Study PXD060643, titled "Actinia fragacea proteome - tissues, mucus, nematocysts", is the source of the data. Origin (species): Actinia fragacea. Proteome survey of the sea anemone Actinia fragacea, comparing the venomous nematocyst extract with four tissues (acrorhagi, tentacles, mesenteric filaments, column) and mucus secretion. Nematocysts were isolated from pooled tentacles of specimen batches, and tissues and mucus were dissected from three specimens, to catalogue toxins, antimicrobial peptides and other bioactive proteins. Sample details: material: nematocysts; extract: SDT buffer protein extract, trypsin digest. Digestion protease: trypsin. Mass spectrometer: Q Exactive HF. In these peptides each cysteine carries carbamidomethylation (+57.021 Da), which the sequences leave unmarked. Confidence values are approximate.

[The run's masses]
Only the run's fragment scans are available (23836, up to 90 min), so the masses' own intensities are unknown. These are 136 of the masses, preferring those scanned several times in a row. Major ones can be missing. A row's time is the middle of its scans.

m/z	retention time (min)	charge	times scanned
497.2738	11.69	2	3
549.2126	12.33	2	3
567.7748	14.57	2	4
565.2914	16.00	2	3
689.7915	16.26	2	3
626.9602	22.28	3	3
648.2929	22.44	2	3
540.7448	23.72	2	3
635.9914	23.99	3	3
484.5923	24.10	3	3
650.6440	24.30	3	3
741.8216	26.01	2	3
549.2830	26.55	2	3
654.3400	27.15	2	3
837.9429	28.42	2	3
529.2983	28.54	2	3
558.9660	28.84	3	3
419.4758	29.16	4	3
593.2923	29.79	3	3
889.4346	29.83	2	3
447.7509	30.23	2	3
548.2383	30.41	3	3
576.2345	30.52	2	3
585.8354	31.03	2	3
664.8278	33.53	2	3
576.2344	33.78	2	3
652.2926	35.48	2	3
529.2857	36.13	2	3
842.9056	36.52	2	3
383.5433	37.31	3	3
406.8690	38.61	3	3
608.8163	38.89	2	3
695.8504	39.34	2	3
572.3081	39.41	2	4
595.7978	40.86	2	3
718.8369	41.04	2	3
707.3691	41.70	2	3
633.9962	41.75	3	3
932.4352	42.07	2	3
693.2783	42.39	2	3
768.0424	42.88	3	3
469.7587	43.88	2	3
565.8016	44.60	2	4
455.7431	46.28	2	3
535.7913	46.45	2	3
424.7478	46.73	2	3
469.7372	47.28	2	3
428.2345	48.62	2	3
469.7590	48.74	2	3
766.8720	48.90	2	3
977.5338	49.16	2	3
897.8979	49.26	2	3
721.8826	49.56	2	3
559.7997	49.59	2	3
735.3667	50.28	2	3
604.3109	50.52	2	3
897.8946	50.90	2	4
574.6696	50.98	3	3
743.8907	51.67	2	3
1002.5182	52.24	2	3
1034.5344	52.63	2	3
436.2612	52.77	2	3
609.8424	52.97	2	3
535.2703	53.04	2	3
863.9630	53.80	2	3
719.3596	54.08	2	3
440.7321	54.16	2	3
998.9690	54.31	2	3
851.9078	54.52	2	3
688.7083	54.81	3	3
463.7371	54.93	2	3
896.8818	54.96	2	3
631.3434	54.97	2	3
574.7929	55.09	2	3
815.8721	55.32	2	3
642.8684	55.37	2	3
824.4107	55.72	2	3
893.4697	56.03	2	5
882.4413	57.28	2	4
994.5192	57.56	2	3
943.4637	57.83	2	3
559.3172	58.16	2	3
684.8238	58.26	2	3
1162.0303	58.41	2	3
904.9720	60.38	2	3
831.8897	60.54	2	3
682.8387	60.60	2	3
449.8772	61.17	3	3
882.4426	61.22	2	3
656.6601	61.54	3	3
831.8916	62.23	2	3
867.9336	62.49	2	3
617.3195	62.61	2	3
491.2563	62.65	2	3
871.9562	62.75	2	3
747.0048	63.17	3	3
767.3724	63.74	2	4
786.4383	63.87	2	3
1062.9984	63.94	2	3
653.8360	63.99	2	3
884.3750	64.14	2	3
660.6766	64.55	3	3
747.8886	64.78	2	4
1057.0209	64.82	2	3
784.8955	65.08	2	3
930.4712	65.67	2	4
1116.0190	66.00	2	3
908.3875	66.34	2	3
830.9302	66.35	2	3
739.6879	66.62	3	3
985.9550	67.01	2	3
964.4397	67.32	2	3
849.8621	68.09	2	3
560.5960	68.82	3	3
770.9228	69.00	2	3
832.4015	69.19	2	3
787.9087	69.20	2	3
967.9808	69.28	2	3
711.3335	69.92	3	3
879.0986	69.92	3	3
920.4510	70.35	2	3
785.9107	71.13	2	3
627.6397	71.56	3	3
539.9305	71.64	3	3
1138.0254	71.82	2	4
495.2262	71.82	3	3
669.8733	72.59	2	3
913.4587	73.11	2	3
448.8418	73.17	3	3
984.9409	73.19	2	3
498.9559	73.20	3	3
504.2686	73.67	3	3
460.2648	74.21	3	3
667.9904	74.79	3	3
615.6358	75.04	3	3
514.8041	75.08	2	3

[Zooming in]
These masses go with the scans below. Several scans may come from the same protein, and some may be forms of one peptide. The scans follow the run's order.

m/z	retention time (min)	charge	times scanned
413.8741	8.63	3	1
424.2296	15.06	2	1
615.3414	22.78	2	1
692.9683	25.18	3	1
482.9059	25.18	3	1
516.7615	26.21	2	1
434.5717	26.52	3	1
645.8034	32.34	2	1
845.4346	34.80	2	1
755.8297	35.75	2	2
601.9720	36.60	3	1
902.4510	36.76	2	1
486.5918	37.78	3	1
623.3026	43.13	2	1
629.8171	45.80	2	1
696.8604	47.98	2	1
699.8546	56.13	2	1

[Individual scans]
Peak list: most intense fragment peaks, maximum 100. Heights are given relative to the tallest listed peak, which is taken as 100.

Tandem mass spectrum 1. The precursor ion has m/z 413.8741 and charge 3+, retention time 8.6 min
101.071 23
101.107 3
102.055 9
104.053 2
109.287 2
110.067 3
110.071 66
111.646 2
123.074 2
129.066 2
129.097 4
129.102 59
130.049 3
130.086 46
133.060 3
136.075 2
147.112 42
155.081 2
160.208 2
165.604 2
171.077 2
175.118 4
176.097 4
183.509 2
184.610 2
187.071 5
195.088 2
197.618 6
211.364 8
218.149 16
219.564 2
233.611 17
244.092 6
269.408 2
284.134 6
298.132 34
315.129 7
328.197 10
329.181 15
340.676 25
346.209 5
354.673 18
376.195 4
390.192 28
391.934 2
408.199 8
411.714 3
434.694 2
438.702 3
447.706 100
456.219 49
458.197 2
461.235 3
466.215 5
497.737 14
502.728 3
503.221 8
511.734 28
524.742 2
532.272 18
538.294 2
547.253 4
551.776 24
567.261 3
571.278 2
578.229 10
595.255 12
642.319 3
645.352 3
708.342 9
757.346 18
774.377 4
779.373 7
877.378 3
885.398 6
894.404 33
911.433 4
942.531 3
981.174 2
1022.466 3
Peak annotations: 101.07 immonium Q, 101.11 immonium K, 102.06 immonium E, 110.07 immonium H, 129.10 y1-H2O, 130.09 y1-NH3, 147.11 y1, 176.10 b3++, 187.07 AD internal, 195.09 b2, 218.15 y2, 233.61 b4++, 244.09 DQ internal, 298.13 b5++, 315.13 ADQ internal, 328.20 y3-H2O, 329.18 y3-NH3, 346.21 y3, 354.67 b6++, 390.19 b7++, 408.20 precursor-NH3+++, 438.70 b8-H2O++, 447.71 b8++, 458.20 GRDE internal, 461.24 y4, 466.22 b4, 502.73 b9-H2O++, 503.22 b9-NH3++, 511.73 b9++, 532.27 y5, 547.25 b10++, 551.78 y10++, 567.26 a5, 578.23 b5-NH3, 595.26 b5, 645.35 y6, 708.34 b6, 779.37 b7, 877.38 b8-NH3, 894.40 b8, 1022.47 b9
Matches: {"HGRDEIADQAK": "99%"}
From: Myosin-10-like (LOC116307794, A0A6P8J216, Actinia tenebrosa)

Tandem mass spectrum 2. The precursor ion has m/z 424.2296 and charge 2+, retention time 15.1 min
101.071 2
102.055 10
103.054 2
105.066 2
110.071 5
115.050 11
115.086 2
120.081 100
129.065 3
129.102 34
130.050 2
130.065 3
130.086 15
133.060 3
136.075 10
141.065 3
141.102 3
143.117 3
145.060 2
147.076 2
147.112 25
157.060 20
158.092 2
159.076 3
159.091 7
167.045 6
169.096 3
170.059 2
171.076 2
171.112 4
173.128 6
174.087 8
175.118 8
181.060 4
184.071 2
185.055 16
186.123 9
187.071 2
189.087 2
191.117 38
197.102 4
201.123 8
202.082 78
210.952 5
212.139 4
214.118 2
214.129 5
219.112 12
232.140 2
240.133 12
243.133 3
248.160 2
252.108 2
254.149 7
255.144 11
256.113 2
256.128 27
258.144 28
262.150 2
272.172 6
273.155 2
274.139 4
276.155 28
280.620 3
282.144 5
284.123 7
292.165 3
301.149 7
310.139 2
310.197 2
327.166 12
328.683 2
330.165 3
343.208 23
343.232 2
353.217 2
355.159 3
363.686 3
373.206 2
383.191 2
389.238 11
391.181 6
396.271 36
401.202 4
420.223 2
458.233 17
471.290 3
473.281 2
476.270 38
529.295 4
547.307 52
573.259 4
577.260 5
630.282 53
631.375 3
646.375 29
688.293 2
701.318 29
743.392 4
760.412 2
Peak annotations: 102.06 immonium E, 129.10 y1-H2O, 130.09 y1-NH3, 147.11 y1, 174.09 a2, 184.07 b2-H2O, 185.06 b2-NH3, 202.08 b2, 258.14 y2-H2O, 273.16 a3, 276.16 y2, 284.12 b3-NH3, 301.15 b3, 330.17 SLE internal, 355.16 b4-NH3, 389.24 y3, 401.20 ASLE internal, 476.27 y4, 529.30 y5-H2O, 547.31 y5, 646.38 y6, 743.39 y7-NH3, 760.41 y7
Matches: {"SNVASLEK": "99%"}
From: Myosin-10-like (LOC116307794, A0A6P8J216, Actinia tenebrosa)

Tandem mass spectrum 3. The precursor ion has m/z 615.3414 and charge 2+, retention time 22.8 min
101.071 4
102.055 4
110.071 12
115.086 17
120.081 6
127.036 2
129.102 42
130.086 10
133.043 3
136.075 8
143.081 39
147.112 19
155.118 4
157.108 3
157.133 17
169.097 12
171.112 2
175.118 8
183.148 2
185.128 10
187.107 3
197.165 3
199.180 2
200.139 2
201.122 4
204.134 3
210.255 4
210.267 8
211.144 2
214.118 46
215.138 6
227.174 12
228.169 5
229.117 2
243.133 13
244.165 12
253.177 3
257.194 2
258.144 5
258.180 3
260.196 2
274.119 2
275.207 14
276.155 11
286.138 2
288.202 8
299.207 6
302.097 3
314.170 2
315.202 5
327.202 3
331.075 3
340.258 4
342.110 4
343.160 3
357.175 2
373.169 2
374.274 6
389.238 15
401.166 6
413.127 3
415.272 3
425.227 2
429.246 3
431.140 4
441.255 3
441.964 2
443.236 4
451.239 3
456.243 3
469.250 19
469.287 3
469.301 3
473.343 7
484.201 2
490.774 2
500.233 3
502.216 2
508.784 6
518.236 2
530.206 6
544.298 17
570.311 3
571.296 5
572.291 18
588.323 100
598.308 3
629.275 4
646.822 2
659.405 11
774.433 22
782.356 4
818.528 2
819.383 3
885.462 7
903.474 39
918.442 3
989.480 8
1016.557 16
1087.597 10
Peak annotations: 102.06 immonium E, 115.09 a2, 129.10 y1-H2O, 130.09 y1-NH3, 143.08 b2, 147.11 y1, 214.12 b3, 257.19 y2-H2O, 258.18 y2-NH3, 275.21 y2, 286.14 ADV internal, 299.21 a4, 302.10 DAD internal, 314.17 ALE internal, 327.20 b4, 374.27 y3, 401.17 DADV internal, 431.14 EDAD internal, 443.24 y8-H2O++, 456.24 b5, 473.34 y4, 508.78 y9++, 544.30 y10++, 659.41 y6, 774.43 y7, 885.46 y8-H2O, 903.47 y8, 1016.56 y9, 1087.60 y10
Matches: {"AAALEDADVVKK": "99%"}
From: Myosin-10-like (LOC116307794, A0A6P8J216, Actinia tenebrosa)

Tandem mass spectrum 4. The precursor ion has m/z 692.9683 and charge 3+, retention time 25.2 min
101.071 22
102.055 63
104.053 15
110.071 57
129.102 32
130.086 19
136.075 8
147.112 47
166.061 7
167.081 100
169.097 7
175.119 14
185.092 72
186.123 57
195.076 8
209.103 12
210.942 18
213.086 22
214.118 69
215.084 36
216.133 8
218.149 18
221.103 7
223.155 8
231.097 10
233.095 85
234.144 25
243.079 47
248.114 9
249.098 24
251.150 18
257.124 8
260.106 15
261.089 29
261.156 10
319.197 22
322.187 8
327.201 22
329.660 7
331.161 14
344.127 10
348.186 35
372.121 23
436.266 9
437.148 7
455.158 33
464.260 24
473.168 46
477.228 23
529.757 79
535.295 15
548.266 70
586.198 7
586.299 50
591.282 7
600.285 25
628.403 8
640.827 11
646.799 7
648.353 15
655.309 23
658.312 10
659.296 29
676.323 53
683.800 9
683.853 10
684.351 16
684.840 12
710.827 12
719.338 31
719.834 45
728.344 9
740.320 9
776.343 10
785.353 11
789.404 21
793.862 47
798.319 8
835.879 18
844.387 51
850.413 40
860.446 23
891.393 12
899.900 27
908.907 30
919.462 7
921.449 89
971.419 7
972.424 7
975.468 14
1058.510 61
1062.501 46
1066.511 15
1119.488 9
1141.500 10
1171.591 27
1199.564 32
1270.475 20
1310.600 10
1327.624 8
Peak annotations: 101.07 immonium Q, 102.06 a1, 104.05 immonium M, 110.07 immonium H, 129.10 y1-H2O, 130.09 y1-NH3, 147.11 y1, 213.09 ET-H2O internal, 216.13 y2-H2O, 231.10 ET internal, 233.10 a2, 234.14 y2, 243.08 b2-H2O, 257.12 QQ internal, 260.11 MQ internal, 261.09 b2, 329.66 y6-H2O++, 331.16 y3-NH3, 348.19 y3, 372.12 b3-H2O, 473.17 b4-H2O, 477.23 y4, 548.27 y5, 591.28 y11-H2O++, 600.29 y11++, 655.31 y12-H2O++, 658.31 y6-H2O, 659.30 y6-NH3, 676.32 y6, 719.34 y13-H2O++, 719.83 y13-NH3++, 728.34 y13++, 785.35 y14-NH3++, 789.40 y7, 793.86 y14++, 835.88 y15-NH3++, 844.39 y15++, 860.45 y8, 899.90 y16-H2O++, 908.91 y16++, 975.47 y9, 1062.50 y10, 1199.56 y11, 1270.48 b11-H2O, 1310.60 y12-NH3, 1327.62 y12
Matches: {"EMETMQQHSDALQAENSK": "99%"}
From: Myosin-10-like (LOC116307794, A0A6P8J216, Actinia tenebrosa)
Probably mixed in: NVLHASDSLETAK/2 at m/z 692.86, with 214.12 b2, 218.15 y2, 319.20 y3, 327.20 b3, 464.26 b4, 535.30 b5, 648.35 y6, 850.41 y8, 921.45 y9, 1058.51 y10, 1066.51 b10, 1171.59 y11

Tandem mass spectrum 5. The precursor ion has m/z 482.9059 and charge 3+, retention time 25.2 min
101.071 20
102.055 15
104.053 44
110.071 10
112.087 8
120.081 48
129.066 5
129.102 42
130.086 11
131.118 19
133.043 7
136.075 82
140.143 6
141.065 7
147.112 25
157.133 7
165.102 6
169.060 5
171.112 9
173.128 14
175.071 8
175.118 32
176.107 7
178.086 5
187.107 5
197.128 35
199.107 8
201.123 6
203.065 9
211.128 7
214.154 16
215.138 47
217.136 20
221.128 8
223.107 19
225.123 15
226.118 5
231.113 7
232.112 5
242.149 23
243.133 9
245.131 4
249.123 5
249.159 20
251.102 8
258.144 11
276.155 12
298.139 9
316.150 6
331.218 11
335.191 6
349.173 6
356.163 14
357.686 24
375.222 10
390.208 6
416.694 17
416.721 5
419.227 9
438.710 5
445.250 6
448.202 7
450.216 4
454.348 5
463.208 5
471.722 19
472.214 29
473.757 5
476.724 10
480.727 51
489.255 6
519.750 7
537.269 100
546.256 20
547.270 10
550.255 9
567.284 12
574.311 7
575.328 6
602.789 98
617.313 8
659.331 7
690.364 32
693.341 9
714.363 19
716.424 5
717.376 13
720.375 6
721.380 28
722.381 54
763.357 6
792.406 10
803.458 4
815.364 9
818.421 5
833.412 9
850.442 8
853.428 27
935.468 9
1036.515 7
Peak annotations: 101.07 immonium Q, 102.06 a1, 104.05 immonium M, 112.09 immonium R-NH3, 175.12 y1, 215.14 a2, 225.12 b2-H2O, 243.13 b2, 331.22 y2, 356.16 b3-H2O, 416.69 y6++, 471.72 y7-H2O++, 472.21 y7-NH3++, 480.73 y7++, 537.27 y8++, 602.79 y9++, 659.33 y10++, 815.36 y6-NH3
Matches: {"ELMLQNEEERR": "99%"}
From: Myosin-10-like (LOC116307794, A0A6P8J216, Actinia tenebrosa)

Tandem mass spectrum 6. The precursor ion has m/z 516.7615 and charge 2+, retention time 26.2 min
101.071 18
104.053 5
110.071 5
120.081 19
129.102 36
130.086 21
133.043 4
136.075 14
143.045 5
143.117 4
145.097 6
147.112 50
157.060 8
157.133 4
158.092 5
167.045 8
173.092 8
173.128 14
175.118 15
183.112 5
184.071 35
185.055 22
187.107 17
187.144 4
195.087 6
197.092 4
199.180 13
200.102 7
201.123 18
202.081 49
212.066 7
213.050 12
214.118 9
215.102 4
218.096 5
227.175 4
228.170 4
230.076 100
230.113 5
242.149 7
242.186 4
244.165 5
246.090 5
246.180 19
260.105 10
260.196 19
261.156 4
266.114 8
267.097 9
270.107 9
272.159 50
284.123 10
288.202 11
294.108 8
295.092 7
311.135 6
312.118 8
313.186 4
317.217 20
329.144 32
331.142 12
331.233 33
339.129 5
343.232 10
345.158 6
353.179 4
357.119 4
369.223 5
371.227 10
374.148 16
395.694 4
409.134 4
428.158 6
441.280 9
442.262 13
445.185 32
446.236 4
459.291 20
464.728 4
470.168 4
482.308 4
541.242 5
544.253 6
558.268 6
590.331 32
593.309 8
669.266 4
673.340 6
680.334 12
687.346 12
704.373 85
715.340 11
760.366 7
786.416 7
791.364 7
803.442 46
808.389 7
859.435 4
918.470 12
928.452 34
Peak annotations: 101.07 immonium Q, 104.05 immonium M, 129.10 y1-H2O, 130.09 y1-NH3, 147.11 y1, 187.11 DV-CO internal, 200.10 QA internal, 202.08 a2, 212.07 b2-H2O, 213.05 b2-NH3, 214.12 VN internal, 215.10 DV internal, 218.10 NM-CO internal, 230.08 b2, 242.19 y2-H2O, 246.09 NM internal, 260.11 MQ internal, 260.20 y2, 311.14 b3-H2O, 312.12 b3-NH3, 313.19 QAL internal, 329.14 b3, 331.14 MQA internal, 331.23 y3, 345.16 VNM internal, 374.15 NMQ internal, 441.28 y4-H2O, 442.26 y4-NH3, 445.19 NMQA internal, 459.29 y4, 590.33 y5, 687.35 y6-NH3, 704.37 y6, 786.42 y7-NH3, 803.44 y7, 918.47 y8
Matches: {"NDVNMQALK": "99%"}
From: Myosin-10-like (LOC116307794, A0A6P8J216, Actinia tenebrosa)

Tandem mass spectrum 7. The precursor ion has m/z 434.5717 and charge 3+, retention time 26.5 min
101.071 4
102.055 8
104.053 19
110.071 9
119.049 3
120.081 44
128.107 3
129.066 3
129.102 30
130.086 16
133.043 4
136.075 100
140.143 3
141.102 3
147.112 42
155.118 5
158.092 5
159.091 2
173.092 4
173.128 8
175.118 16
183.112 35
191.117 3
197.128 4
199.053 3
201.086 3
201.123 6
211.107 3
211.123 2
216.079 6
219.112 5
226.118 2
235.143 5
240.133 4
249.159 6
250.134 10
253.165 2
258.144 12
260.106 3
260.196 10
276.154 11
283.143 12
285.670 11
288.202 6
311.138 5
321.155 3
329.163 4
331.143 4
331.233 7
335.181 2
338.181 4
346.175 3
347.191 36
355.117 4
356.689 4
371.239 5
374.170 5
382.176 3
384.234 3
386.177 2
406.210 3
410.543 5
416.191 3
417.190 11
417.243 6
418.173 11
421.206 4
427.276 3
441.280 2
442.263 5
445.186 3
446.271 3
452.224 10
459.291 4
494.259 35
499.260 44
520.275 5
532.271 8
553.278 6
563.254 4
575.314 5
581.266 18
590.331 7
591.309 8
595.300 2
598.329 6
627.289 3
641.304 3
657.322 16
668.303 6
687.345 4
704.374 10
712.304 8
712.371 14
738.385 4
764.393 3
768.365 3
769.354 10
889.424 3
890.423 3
Against scan 6, this peptide measures about 269.18 Da heavier. The peaks in common include scan 6's y1, y2, y3, y4, y5 and y6. Shifted by that mass: scan 6's b2 to 499.26 (b4 here), b3 to 598.33 (b5 here).
Peak annotations: 101.07 immonium Q, 104.05 immonium M, 129.10 y1-H2O, 130.09 y1-NH3, 147.11 y1, 250.13 b4++, 253.17 b2-NH3, 260.20 y2, 331.14 MQA internal, 331.23 y3, 356.69 b6++, 384.23 b3, 386.18 RND internal, 441.28 y4-H2O, 442.26 y4-NH3, 445.19 NMQA internal, 459.29 y4, 499.26 b4, 590.33 y5, 598.33 b5, 687.35 y6-NH3, 704.37 y6, 712.37 b6
Matches: {"LRNDVNMQALK": "99%"}
From: Myosin-10-like (LOC116307794, A0A6P8J216, Actinia tenebrosa)

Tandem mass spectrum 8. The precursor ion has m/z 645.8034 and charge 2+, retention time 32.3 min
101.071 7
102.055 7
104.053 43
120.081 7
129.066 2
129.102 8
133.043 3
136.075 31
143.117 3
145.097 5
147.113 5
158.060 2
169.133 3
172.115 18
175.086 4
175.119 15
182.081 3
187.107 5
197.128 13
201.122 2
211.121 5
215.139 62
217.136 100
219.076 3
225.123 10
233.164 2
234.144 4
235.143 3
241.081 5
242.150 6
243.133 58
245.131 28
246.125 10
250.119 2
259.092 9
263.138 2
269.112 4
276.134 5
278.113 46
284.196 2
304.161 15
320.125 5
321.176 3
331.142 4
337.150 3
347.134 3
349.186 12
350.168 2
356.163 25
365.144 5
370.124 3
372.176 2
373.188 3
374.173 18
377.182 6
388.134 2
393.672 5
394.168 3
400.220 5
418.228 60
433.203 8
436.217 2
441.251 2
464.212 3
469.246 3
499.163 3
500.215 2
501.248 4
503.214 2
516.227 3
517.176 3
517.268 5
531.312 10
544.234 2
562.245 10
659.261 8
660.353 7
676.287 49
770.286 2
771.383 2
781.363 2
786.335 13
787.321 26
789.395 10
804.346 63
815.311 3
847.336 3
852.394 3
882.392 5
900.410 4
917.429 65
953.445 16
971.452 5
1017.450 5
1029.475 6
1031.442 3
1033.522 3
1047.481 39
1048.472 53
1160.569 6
Peak annotations: 101.07 immonium Q, 102.06 a1, 104.05 immonium M, 175.12 y1, 215.14 a2, 217.14 LM-CO internal, 225.12 b2-H2O, 241.08 EE-H2O internal, 242.15 LQ internal, 243.13 b2, 245.13 LM internal, 259.09 EE internal, 304.16 y2, 356.16 b3-H2O, 370.12 EEE-H2O internal, 373.19 MLQ internal, 374.17 b3, 388.13 EEE internal, 393.67 y6-H2O++, 433.20 y3, 469.25 b4-H2O, 516.23 y8-NH3++, 544.23 y4-H2O, 562.25 y4, 659.26 y5-NH3, 676.29 y5, 786.34 y6-H2O, 787.32 y6-NH3, 804.35 y6, 900.41 y7-NH3, 917.43 y7, 1031.44 y8-NH3, 1048.47 y8
Matches: {"ELMLQNEEER": "99%"}
From: Myosin-10-like (LOC116307794, A0A6P8J216, Actinia tenebrosa)

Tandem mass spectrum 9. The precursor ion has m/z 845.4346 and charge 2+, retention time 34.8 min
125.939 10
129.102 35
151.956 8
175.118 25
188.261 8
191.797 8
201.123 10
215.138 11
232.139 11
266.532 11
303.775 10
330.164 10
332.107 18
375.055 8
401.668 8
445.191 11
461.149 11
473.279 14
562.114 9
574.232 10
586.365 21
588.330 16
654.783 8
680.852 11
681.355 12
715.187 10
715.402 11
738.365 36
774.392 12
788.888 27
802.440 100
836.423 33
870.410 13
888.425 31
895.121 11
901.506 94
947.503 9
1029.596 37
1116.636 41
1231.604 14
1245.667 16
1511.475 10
Peak annotations: 175.12 y1, 215.14 b2, 330.16 b3, 332.11 TDD internal, 445.19 b4, 461.15 TDDE internal, 473.28 y4, 574.23 b5, 586.37 y5, 680.85 y12++, 681.36 y12++ 13C, 715.40 y6, 738.37 y13++, 788.89 y14++, 802.44 y7, 836.42 precursor-H2O++, 870.41 b8-H2O, 888.43 b8, 901.51 y8, 1029.60 y9, 1116.64 y10, 1245.67 y11
Matches: {"LTDDESKVSELQAVR": "99%"}
From: Myosin-10-like (LOC116307794, A0A6P8J216, Actinia tenebrosa)

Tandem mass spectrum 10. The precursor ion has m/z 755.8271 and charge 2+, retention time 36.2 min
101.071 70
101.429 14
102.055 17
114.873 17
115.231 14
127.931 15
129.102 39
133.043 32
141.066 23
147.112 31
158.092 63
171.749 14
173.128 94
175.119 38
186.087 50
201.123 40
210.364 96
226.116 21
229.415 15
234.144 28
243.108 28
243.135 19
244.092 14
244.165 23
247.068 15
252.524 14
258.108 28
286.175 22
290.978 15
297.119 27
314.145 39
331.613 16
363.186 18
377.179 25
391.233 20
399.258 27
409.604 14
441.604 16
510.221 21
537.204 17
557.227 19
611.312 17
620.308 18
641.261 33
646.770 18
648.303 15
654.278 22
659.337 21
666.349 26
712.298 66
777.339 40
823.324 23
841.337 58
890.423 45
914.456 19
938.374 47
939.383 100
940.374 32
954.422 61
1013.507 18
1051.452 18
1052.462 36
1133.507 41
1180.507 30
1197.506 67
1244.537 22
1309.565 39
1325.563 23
Peak annotations: 101.07 immonium Q, 102.06 immonium E, 129.10 y1-H2O, 147.11 y1, 158.09 a2, 186.09 b2, 234.14 y2, 297.12 b3-NH3, 314.15 b3, 363.19 y3, 510.22 y4, 557.23 b5, 641.26 y5, 648.30 y6-CH4SO, 654.28 y11-H2O++, 712.30 y6, 777.34 y7-CH4SO, 823.32 y7-H2O, 841.34 y7, 890.42 y8-CH4SO, 954.42 y8, 1133.51 y10-CH4SO, 1197.51 y10, 1325.56 y11
Matches: {"NAQNELEAMM(+15.99)ESK": "95%"}
From: Myosin-10-like (LOC116307794, A0A6P8J216, Actinia tenebrosa)

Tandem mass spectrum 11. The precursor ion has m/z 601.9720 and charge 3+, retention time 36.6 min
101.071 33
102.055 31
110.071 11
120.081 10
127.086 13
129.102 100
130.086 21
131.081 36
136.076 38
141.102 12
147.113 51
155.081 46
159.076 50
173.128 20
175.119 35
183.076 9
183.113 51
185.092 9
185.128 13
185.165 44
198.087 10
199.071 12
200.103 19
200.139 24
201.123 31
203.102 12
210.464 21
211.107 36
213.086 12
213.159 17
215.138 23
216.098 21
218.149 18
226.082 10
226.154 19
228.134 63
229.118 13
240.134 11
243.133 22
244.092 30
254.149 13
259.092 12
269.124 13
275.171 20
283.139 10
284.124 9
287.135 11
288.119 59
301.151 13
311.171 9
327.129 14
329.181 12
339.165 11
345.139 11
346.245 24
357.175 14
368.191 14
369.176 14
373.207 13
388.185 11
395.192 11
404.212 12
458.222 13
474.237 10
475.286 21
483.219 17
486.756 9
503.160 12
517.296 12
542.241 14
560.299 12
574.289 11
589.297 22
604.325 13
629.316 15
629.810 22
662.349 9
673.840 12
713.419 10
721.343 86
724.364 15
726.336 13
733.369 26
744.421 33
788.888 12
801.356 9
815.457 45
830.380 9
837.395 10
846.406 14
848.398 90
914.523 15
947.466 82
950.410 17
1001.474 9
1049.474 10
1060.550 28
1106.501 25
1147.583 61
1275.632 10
Peak annotations: 101.07 immonium Q, 102.06 immonium E, 129.10 y1-H2O, 130.09 y1-NH3, 147.11 y1, 200.14 a2, 201.12 y2-NH3, 211.11 b2-NH3, 218.15 y2, 228.13 b2, 269.12 AQS-H2O internal, 283.14 TAQ-H2O internal, 287.14 AQS internal, 301.15 TAQ internal, 327.13 NET-H2O internal, 329.18 a3, 339.17 b3-H2O, 345.14 NET internal, 346.25 y3, 357.18 b3, 388.19 TAQS internal, 458.22 b4, 474.24 y8++, 475.29 y4, 503.16 DEEE internal, 574.29 y10++, 604.33 y5, 629.32 y11-H2O++, 629.81 y11-NH3++, 673.84 y12++, 724.36 y13++, 726.34 b7-H2O, 733.37 y6, 788.89 y14++, 830.38 y7-H2O, 837.40 y15-NH3++, 848.40 y7, 947.47 y8, 1060.55 y9, 1147.58 y10, 1275.63 y11
Matches: {"LNETAQSLVDEEEKAK": "99%"}
From: Myosin-10-like (LOC116307794, A0A6P8J216, Actinia tenebrosa)

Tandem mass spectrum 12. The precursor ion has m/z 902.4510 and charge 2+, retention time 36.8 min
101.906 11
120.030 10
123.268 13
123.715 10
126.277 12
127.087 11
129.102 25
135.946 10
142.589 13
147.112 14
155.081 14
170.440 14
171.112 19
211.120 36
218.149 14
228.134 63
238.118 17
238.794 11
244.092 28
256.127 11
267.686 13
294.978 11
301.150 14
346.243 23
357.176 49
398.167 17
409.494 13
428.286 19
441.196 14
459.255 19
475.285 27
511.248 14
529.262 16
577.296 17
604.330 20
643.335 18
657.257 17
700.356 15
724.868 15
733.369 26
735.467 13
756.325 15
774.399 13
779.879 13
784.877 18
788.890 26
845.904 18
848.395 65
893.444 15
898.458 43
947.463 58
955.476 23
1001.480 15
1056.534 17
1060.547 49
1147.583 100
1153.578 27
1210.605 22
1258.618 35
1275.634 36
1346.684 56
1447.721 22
Same neutral mass as scan 11, at another charge and at about the same time. Shared peaks include that scan's y5, y6, y7, y8, y9, y10, y11 and y14++.
Peak annotations: 129.10 y1-H2O, 147.11 y1, 218.15 y2, 228.13 b2, 244.09 NE internal, 301.15 TAQ internal, 346.24 y3, 357.18 b3, 441.20 b4-NH3, 475.29 y4, 511.25 b5-H2O, 529.26 b5, 604.33 y5, 733.37 y6, 779.88 y14-H2O++, 784.88 b14-H2O++, 788.89 y14++, 845.90 y15++, 848.40 y7, 893.44 precursor-H2O++, 947.46 y8, 1060.55 y9, 1147.58 y10, 1258.62 y11-NH3, 1275.63 y11, 1346.68 y12, 1447.72 y13
Matches: {"LNETAQSLVDEEEKAK": "99%"}
From: Myosin-10-like (LOC116307794, A0A6P8J216, Actinia tenebrosa)

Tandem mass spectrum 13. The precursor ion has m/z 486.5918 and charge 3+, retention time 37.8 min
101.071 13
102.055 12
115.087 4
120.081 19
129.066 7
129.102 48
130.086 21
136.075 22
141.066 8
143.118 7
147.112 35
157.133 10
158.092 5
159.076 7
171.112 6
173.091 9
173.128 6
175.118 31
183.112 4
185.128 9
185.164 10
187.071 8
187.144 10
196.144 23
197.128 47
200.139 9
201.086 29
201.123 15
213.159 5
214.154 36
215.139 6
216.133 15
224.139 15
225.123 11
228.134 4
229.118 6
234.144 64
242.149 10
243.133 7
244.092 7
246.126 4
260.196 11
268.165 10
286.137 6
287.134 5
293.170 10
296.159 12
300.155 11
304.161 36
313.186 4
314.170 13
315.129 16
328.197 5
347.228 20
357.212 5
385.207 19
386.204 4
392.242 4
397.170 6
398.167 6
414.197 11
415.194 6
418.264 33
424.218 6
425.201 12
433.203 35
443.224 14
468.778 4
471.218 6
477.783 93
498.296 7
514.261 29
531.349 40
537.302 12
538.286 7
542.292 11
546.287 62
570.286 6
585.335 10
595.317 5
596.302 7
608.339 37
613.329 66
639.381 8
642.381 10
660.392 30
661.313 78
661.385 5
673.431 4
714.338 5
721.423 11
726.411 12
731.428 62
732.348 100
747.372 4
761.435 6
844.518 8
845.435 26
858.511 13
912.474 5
Peak annotations: 101.07 immonium Q, 102.06 immonium E, 158.09 y1-NH3, 175.12 y1, 183.11 b2-NH3, 200.14 b2, 286.14 DAV internal, 287.13 y2-NH3, 300.16 IAD internal, 304.16 y2, 315.13 QDA internal, 328.20 b3, 414.20 QDAV internal, 415.19 y3-H2O, 433.20 y3, 443.22 b4, 514.26 b5, 546.29 y4, 585.34 a6, 595.32 b6-H2O, 596.30 b6-NH3, 613.33 b6, 661.31 y5, 714.34 y6-H2O, 726.41 b7, 732.35 y6, 845.44 y7, 912.47 b9
Matches: {"AKQDAVIADLEER": "99%"}
From: Myosin-10-like (LOC116307794, A0A6P8J216, Actinia tenebrosa)

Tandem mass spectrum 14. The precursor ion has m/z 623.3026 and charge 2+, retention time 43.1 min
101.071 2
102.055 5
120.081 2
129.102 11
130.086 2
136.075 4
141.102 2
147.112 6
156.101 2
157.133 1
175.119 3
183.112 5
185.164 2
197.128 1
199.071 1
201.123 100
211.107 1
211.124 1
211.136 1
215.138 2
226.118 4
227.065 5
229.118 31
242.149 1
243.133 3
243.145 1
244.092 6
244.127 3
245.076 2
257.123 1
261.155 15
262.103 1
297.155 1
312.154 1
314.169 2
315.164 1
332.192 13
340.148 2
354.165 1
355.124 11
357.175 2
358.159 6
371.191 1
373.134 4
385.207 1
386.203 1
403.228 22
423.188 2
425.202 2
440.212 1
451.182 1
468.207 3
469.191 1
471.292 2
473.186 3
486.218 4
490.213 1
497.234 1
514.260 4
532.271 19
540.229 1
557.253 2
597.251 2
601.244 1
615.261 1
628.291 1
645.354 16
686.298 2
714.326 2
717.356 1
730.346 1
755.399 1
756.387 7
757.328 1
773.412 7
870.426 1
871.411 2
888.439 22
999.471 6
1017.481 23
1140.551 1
Peak annotations: 101.07 immonium Q, 102.06 immonium E, 129.10 y1-H2O, 130.09 y1-NH3, 147.11 y1, 201.12 a2, 211.11 b2-H2O, 215.14 LE-CO internal, 227.07 ED-H2O internal, 229.12 b2, 242.15 QL internal, 243.13 LE internal, 243.15 y2-H2O, 244.09 DQ internal, 244.13 y2-NH3, 245.08 ED internal, 257.12 AAN internal, 261.16 y2, 314.17 LEA internal, 315.16 y3-NH3, 332.19 y3, 340.15 b3-H2O, 355.12 EDQ-H2O internal, 357.18 DQL internal, 358.16 b3, 371.19 QLE internal, 373.13 EDQ internal, 385.21 LEAA internal, 386.20 y4-NH3, 403.23 y4, 473.19 b4, 486.22 LEDQ internal, 514.26 y5-H2O, 532.27 y5, 601.24 b5, 645.35 y6, 714.33 b6, 755.40 y7-H2O, 756.39 y7-NH3, 773.41 y7, 870.43 y8-H2O, 871.41 y8-NH3, 888.44 y8, 999.47 y9-H2O, 1017.48 y9
Matches: {"DLEDQLEAANK": "99%"}
From: Myosin-10-like (LOC116307794, A0A6P8J216, Actinia tenebrosa)

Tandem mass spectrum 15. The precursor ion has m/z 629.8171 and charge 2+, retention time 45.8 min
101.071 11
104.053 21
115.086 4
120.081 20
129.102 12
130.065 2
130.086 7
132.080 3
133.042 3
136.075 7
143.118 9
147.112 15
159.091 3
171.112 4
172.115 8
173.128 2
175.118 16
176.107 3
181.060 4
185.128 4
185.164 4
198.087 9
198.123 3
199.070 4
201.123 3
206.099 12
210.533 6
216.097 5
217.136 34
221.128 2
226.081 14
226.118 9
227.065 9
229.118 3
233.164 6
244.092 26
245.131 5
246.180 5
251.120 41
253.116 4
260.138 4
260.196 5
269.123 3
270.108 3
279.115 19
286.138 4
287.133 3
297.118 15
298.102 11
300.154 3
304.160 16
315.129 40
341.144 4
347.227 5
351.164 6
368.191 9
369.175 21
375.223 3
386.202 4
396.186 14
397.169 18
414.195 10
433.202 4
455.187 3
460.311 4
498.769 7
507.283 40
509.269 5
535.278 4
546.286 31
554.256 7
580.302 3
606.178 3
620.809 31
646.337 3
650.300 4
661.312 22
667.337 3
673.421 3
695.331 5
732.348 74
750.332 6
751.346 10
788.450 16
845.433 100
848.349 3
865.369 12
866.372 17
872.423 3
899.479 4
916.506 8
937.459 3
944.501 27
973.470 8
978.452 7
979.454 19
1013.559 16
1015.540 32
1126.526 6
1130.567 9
Against scan 13, this peptide measures about 199.13 Da lighter. The peaks in common include that scan's y1, y2, y3, y4, y5, y6 and y7. Moved by the same mass: that scan's b4 to 244.09 (b2 here), b5 to 315.13 (b3 here), b6 to 414.20 (b4 here).
Peak annotations: 101.07 a1, 143.12 AV-CO internal, 171.11 AV internal, 175.12 y1, 185.13 IA internal, 201.12 DL-CO internal, 216.10 a2, 226.08 b2-H2O, 227.07 b2-NH3, 229.12 DL internal, 244.09 b2, 286.14 DAV internal, 287.13 a3, 297.12 b3-H2O, 298.10 b3-NH3, 300.15 IAD internal, 304.16 y2, 315.13 b3, 386.20 a4, 396.19 b4-H2O, 397.17 b4-NH3, 414.20 b4, 433.20 y3, 509.27 b5-H2O, 546.29 y4, 580.30 b6-H2O, 620.81 precursor-H2O++, 661.31 y5, 695.33 b7-H2O, 732.35 y6, 845.43 y7, 937.46 b9-H2O, 944.50 y8, 1015.54 y9, 1130.57 y10
Matches: {"QDAVIADLEER": "99%"}
From: Myosin-10-like (LOC116307794, A0A6P8J216, Actinia tenebrosa)

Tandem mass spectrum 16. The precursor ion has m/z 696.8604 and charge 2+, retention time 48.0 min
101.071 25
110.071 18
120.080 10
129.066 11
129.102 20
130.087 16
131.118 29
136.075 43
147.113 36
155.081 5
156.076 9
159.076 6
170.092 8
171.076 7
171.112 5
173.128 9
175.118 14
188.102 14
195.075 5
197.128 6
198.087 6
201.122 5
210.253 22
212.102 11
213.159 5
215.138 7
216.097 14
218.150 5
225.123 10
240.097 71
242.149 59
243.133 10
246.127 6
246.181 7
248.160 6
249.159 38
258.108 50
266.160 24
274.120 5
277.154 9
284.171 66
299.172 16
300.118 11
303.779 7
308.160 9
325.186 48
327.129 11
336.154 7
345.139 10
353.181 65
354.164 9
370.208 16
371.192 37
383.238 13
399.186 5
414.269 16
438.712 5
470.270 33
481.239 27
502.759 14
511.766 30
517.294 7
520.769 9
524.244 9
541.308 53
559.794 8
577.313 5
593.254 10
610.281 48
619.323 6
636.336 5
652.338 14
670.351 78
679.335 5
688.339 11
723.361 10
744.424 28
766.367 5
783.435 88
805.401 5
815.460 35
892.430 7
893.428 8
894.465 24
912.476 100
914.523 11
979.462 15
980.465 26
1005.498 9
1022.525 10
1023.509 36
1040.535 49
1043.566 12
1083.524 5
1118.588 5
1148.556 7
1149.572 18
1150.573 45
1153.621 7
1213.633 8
Peak annotations: 101.07 immonium Q, 110.07 immonium H, 129.10 y1-H2O, 130.09 y1-NH3, 147.11 y1, 159.08 AS internal, 212.10 a2, 215.14 EL-CO internal, 225.12 EL-H2O internal, 240.10 b2, 242.15 QI internal, 243.13 EL internal, 258.11 QE internal, 266.16 y2-H2O, 284.17 y2, 325.19 a3, 336.15 b3-NH3, 353.18 b3, 370.21 QIQ internal, 371.19 IQE internal, 383.24 y3, 470.27 y4, 481.24 b4, 511.77 y9-H2O++, 520.77 y9++, 541.31 y5, 577.31 y10++, 593.25 b5-NH3, 610.28 b5, 652.34 y6-H2O, 670.35 y6, 688.34 precursor-NH3++, 723.36 b6, 783.44 y7, 894.47 y8-H2O, 912.48 y8, 1022.53 y9-H2O, 1023.51 y9-NH3, 1040.54 y9, 1153.62 y10
Matches: {"(-17.03)-QQIQELEASVHK": "99%"}
From: Myosin-10-like (LOC116307794, A0A6P8J216, Actinia tenebrosa)

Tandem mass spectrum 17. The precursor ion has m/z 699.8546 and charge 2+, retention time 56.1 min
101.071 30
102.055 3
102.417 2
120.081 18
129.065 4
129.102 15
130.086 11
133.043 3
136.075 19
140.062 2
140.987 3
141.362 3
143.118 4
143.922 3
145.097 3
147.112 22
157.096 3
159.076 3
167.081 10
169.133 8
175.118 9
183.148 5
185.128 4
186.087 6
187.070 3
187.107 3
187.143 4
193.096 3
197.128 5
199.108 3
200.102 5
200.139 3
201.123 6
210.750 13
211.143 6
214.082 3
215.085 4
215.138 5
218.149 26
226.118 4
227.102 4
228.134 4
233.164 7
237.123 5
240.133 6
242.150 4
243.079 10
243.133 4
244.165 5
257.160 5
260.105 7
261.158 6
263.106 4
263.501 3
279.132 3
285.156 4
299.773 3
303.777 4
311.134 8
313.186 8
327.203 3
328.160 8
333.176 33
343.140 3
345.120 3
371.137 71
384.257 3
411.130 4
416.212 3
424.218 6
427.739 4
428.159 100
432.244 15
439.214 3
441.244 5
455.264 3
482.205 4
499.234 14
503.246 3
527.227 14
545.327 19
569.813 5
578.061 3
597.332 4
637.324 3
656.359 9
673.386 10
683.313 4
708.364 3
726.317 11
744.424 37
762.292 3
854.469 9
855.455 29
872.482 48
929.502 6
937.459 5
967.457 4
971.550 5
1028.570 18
Peak annotations: 101.07 immonium Q, 129.10 y1-H2O, 130.09 y1-NH3, 147.11 y1, 157.10 GV internal, 159.08 DA-CO internal, 186.09 QG internal, 187.07 DA internal, 200.10 QA internal, 200.14 y2-H2O, 201.12 y2-NH3, 215.09 a2, 218.15 y2, 228.13 VQ internal, 242.15 QL internal, 243.08 b2, 260.11 MQ internal, 285.16 QGV internal, 313.19 AQL internal, 328.16 QAQ internal, 333.18 y3, 343.14 a3, 371.14 b3, 411.13 b4-NH3, 427.74 y8-H2O++, 428.16 b4, 432.24 y4, 441.24 QAQL internal, 499.23 a5, 527.23 b5, 545.33 y5, 569.81 y11-H2O++, 656.36 y6-NH3, 673.39 y6, 726.32 b7, 744.42 y7, 854.47 y8-H2O, 855.46 y8-NH3, 872.48 y8, 967.46 b9, 971.55 y9, 1028.57 y10
Matches: {"(-17.03)-QMQGVQAQLVDAK": "99%"}
From: Myosin-10-like (LOC116307794, A0A6P8J216, Actinia tenebrosa)

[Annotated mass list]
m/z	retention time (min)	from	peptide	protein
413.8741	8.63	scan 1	HGRDEIADQAK	Myosin-10-like (A0A6P8J216)
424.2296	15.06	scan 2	SNVASLEK	Myosin-10-like (A0A6P8J216)
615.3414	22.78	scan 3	AAALEDADVVKK	Myosin-10-like (A0A6P8J216)
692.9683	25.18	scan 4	EMETMQQHSDALQAENSK	Myosin-10-like (A0A6P8J216)
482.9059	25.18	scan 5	ELMLQNEEERR	Myosin-10-like (A0A6P8J216)
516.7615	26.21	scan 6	NDVNMQALK	Myosin-10-like (A0A6P8J216)
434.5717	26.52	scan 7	LRNDVNMQALK	Myosin-10-like (A0A6P8J216)
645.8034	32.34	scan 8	ELMLQNEEER	Myosin-10-like (A0A6P8J216)
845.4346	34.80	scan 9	LTDDESKVSELQAVR	Myosin-10-like (A0A6P8J216)
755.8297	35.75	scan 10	NAQNELEAMM(+15.99)ESK	Myosin-10-like (A0A6P8J216)
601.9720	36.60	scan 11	LNETAQSLVDEEEKAK	Myosin-10-like (A0A6P8J216)
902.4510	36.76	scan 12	LNETAQSLVDEEEKAK	Myosin-10-like (A0A6P8J216)
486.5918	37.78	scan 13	AKQDAVIADLEER	Myosin-10-like (A0A6P8J216)
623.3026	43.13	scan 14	DLEDQLEAANK	Myosin-10-like (A0A6P8J216)
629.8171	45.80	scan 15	QDAVIADLEER	Myosin-10-like (A0A6P8J216)
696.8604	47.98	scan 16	(-17.03)-QQIQELEASVHK	Myosin-10-like (A0A6P8J216)
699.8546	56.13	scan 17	(-17.03)-QMQGVQAQLVDAK	Myosin-10-like (A0A6P8J216)

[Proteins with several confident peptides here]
- Scans 1, 2, 3, 4, 5, 6, 7, 8, 9, 10, 11, 12, 13, 14, 15, 16 and 17: 16 peptides of Myosin-10-like (LOC116307794, A0A6P8J216, Actinia tenebrosa). These scans cover residues 996-1011, 1018-1030, 1064-1075, 1256-1270, 1353-1365, 1372-1383, 1388-1405, 1429-1436, 1496-1508, 1551-1561, 1616-1626, 1654-1664 and 1841-1851 of its 1961 residues.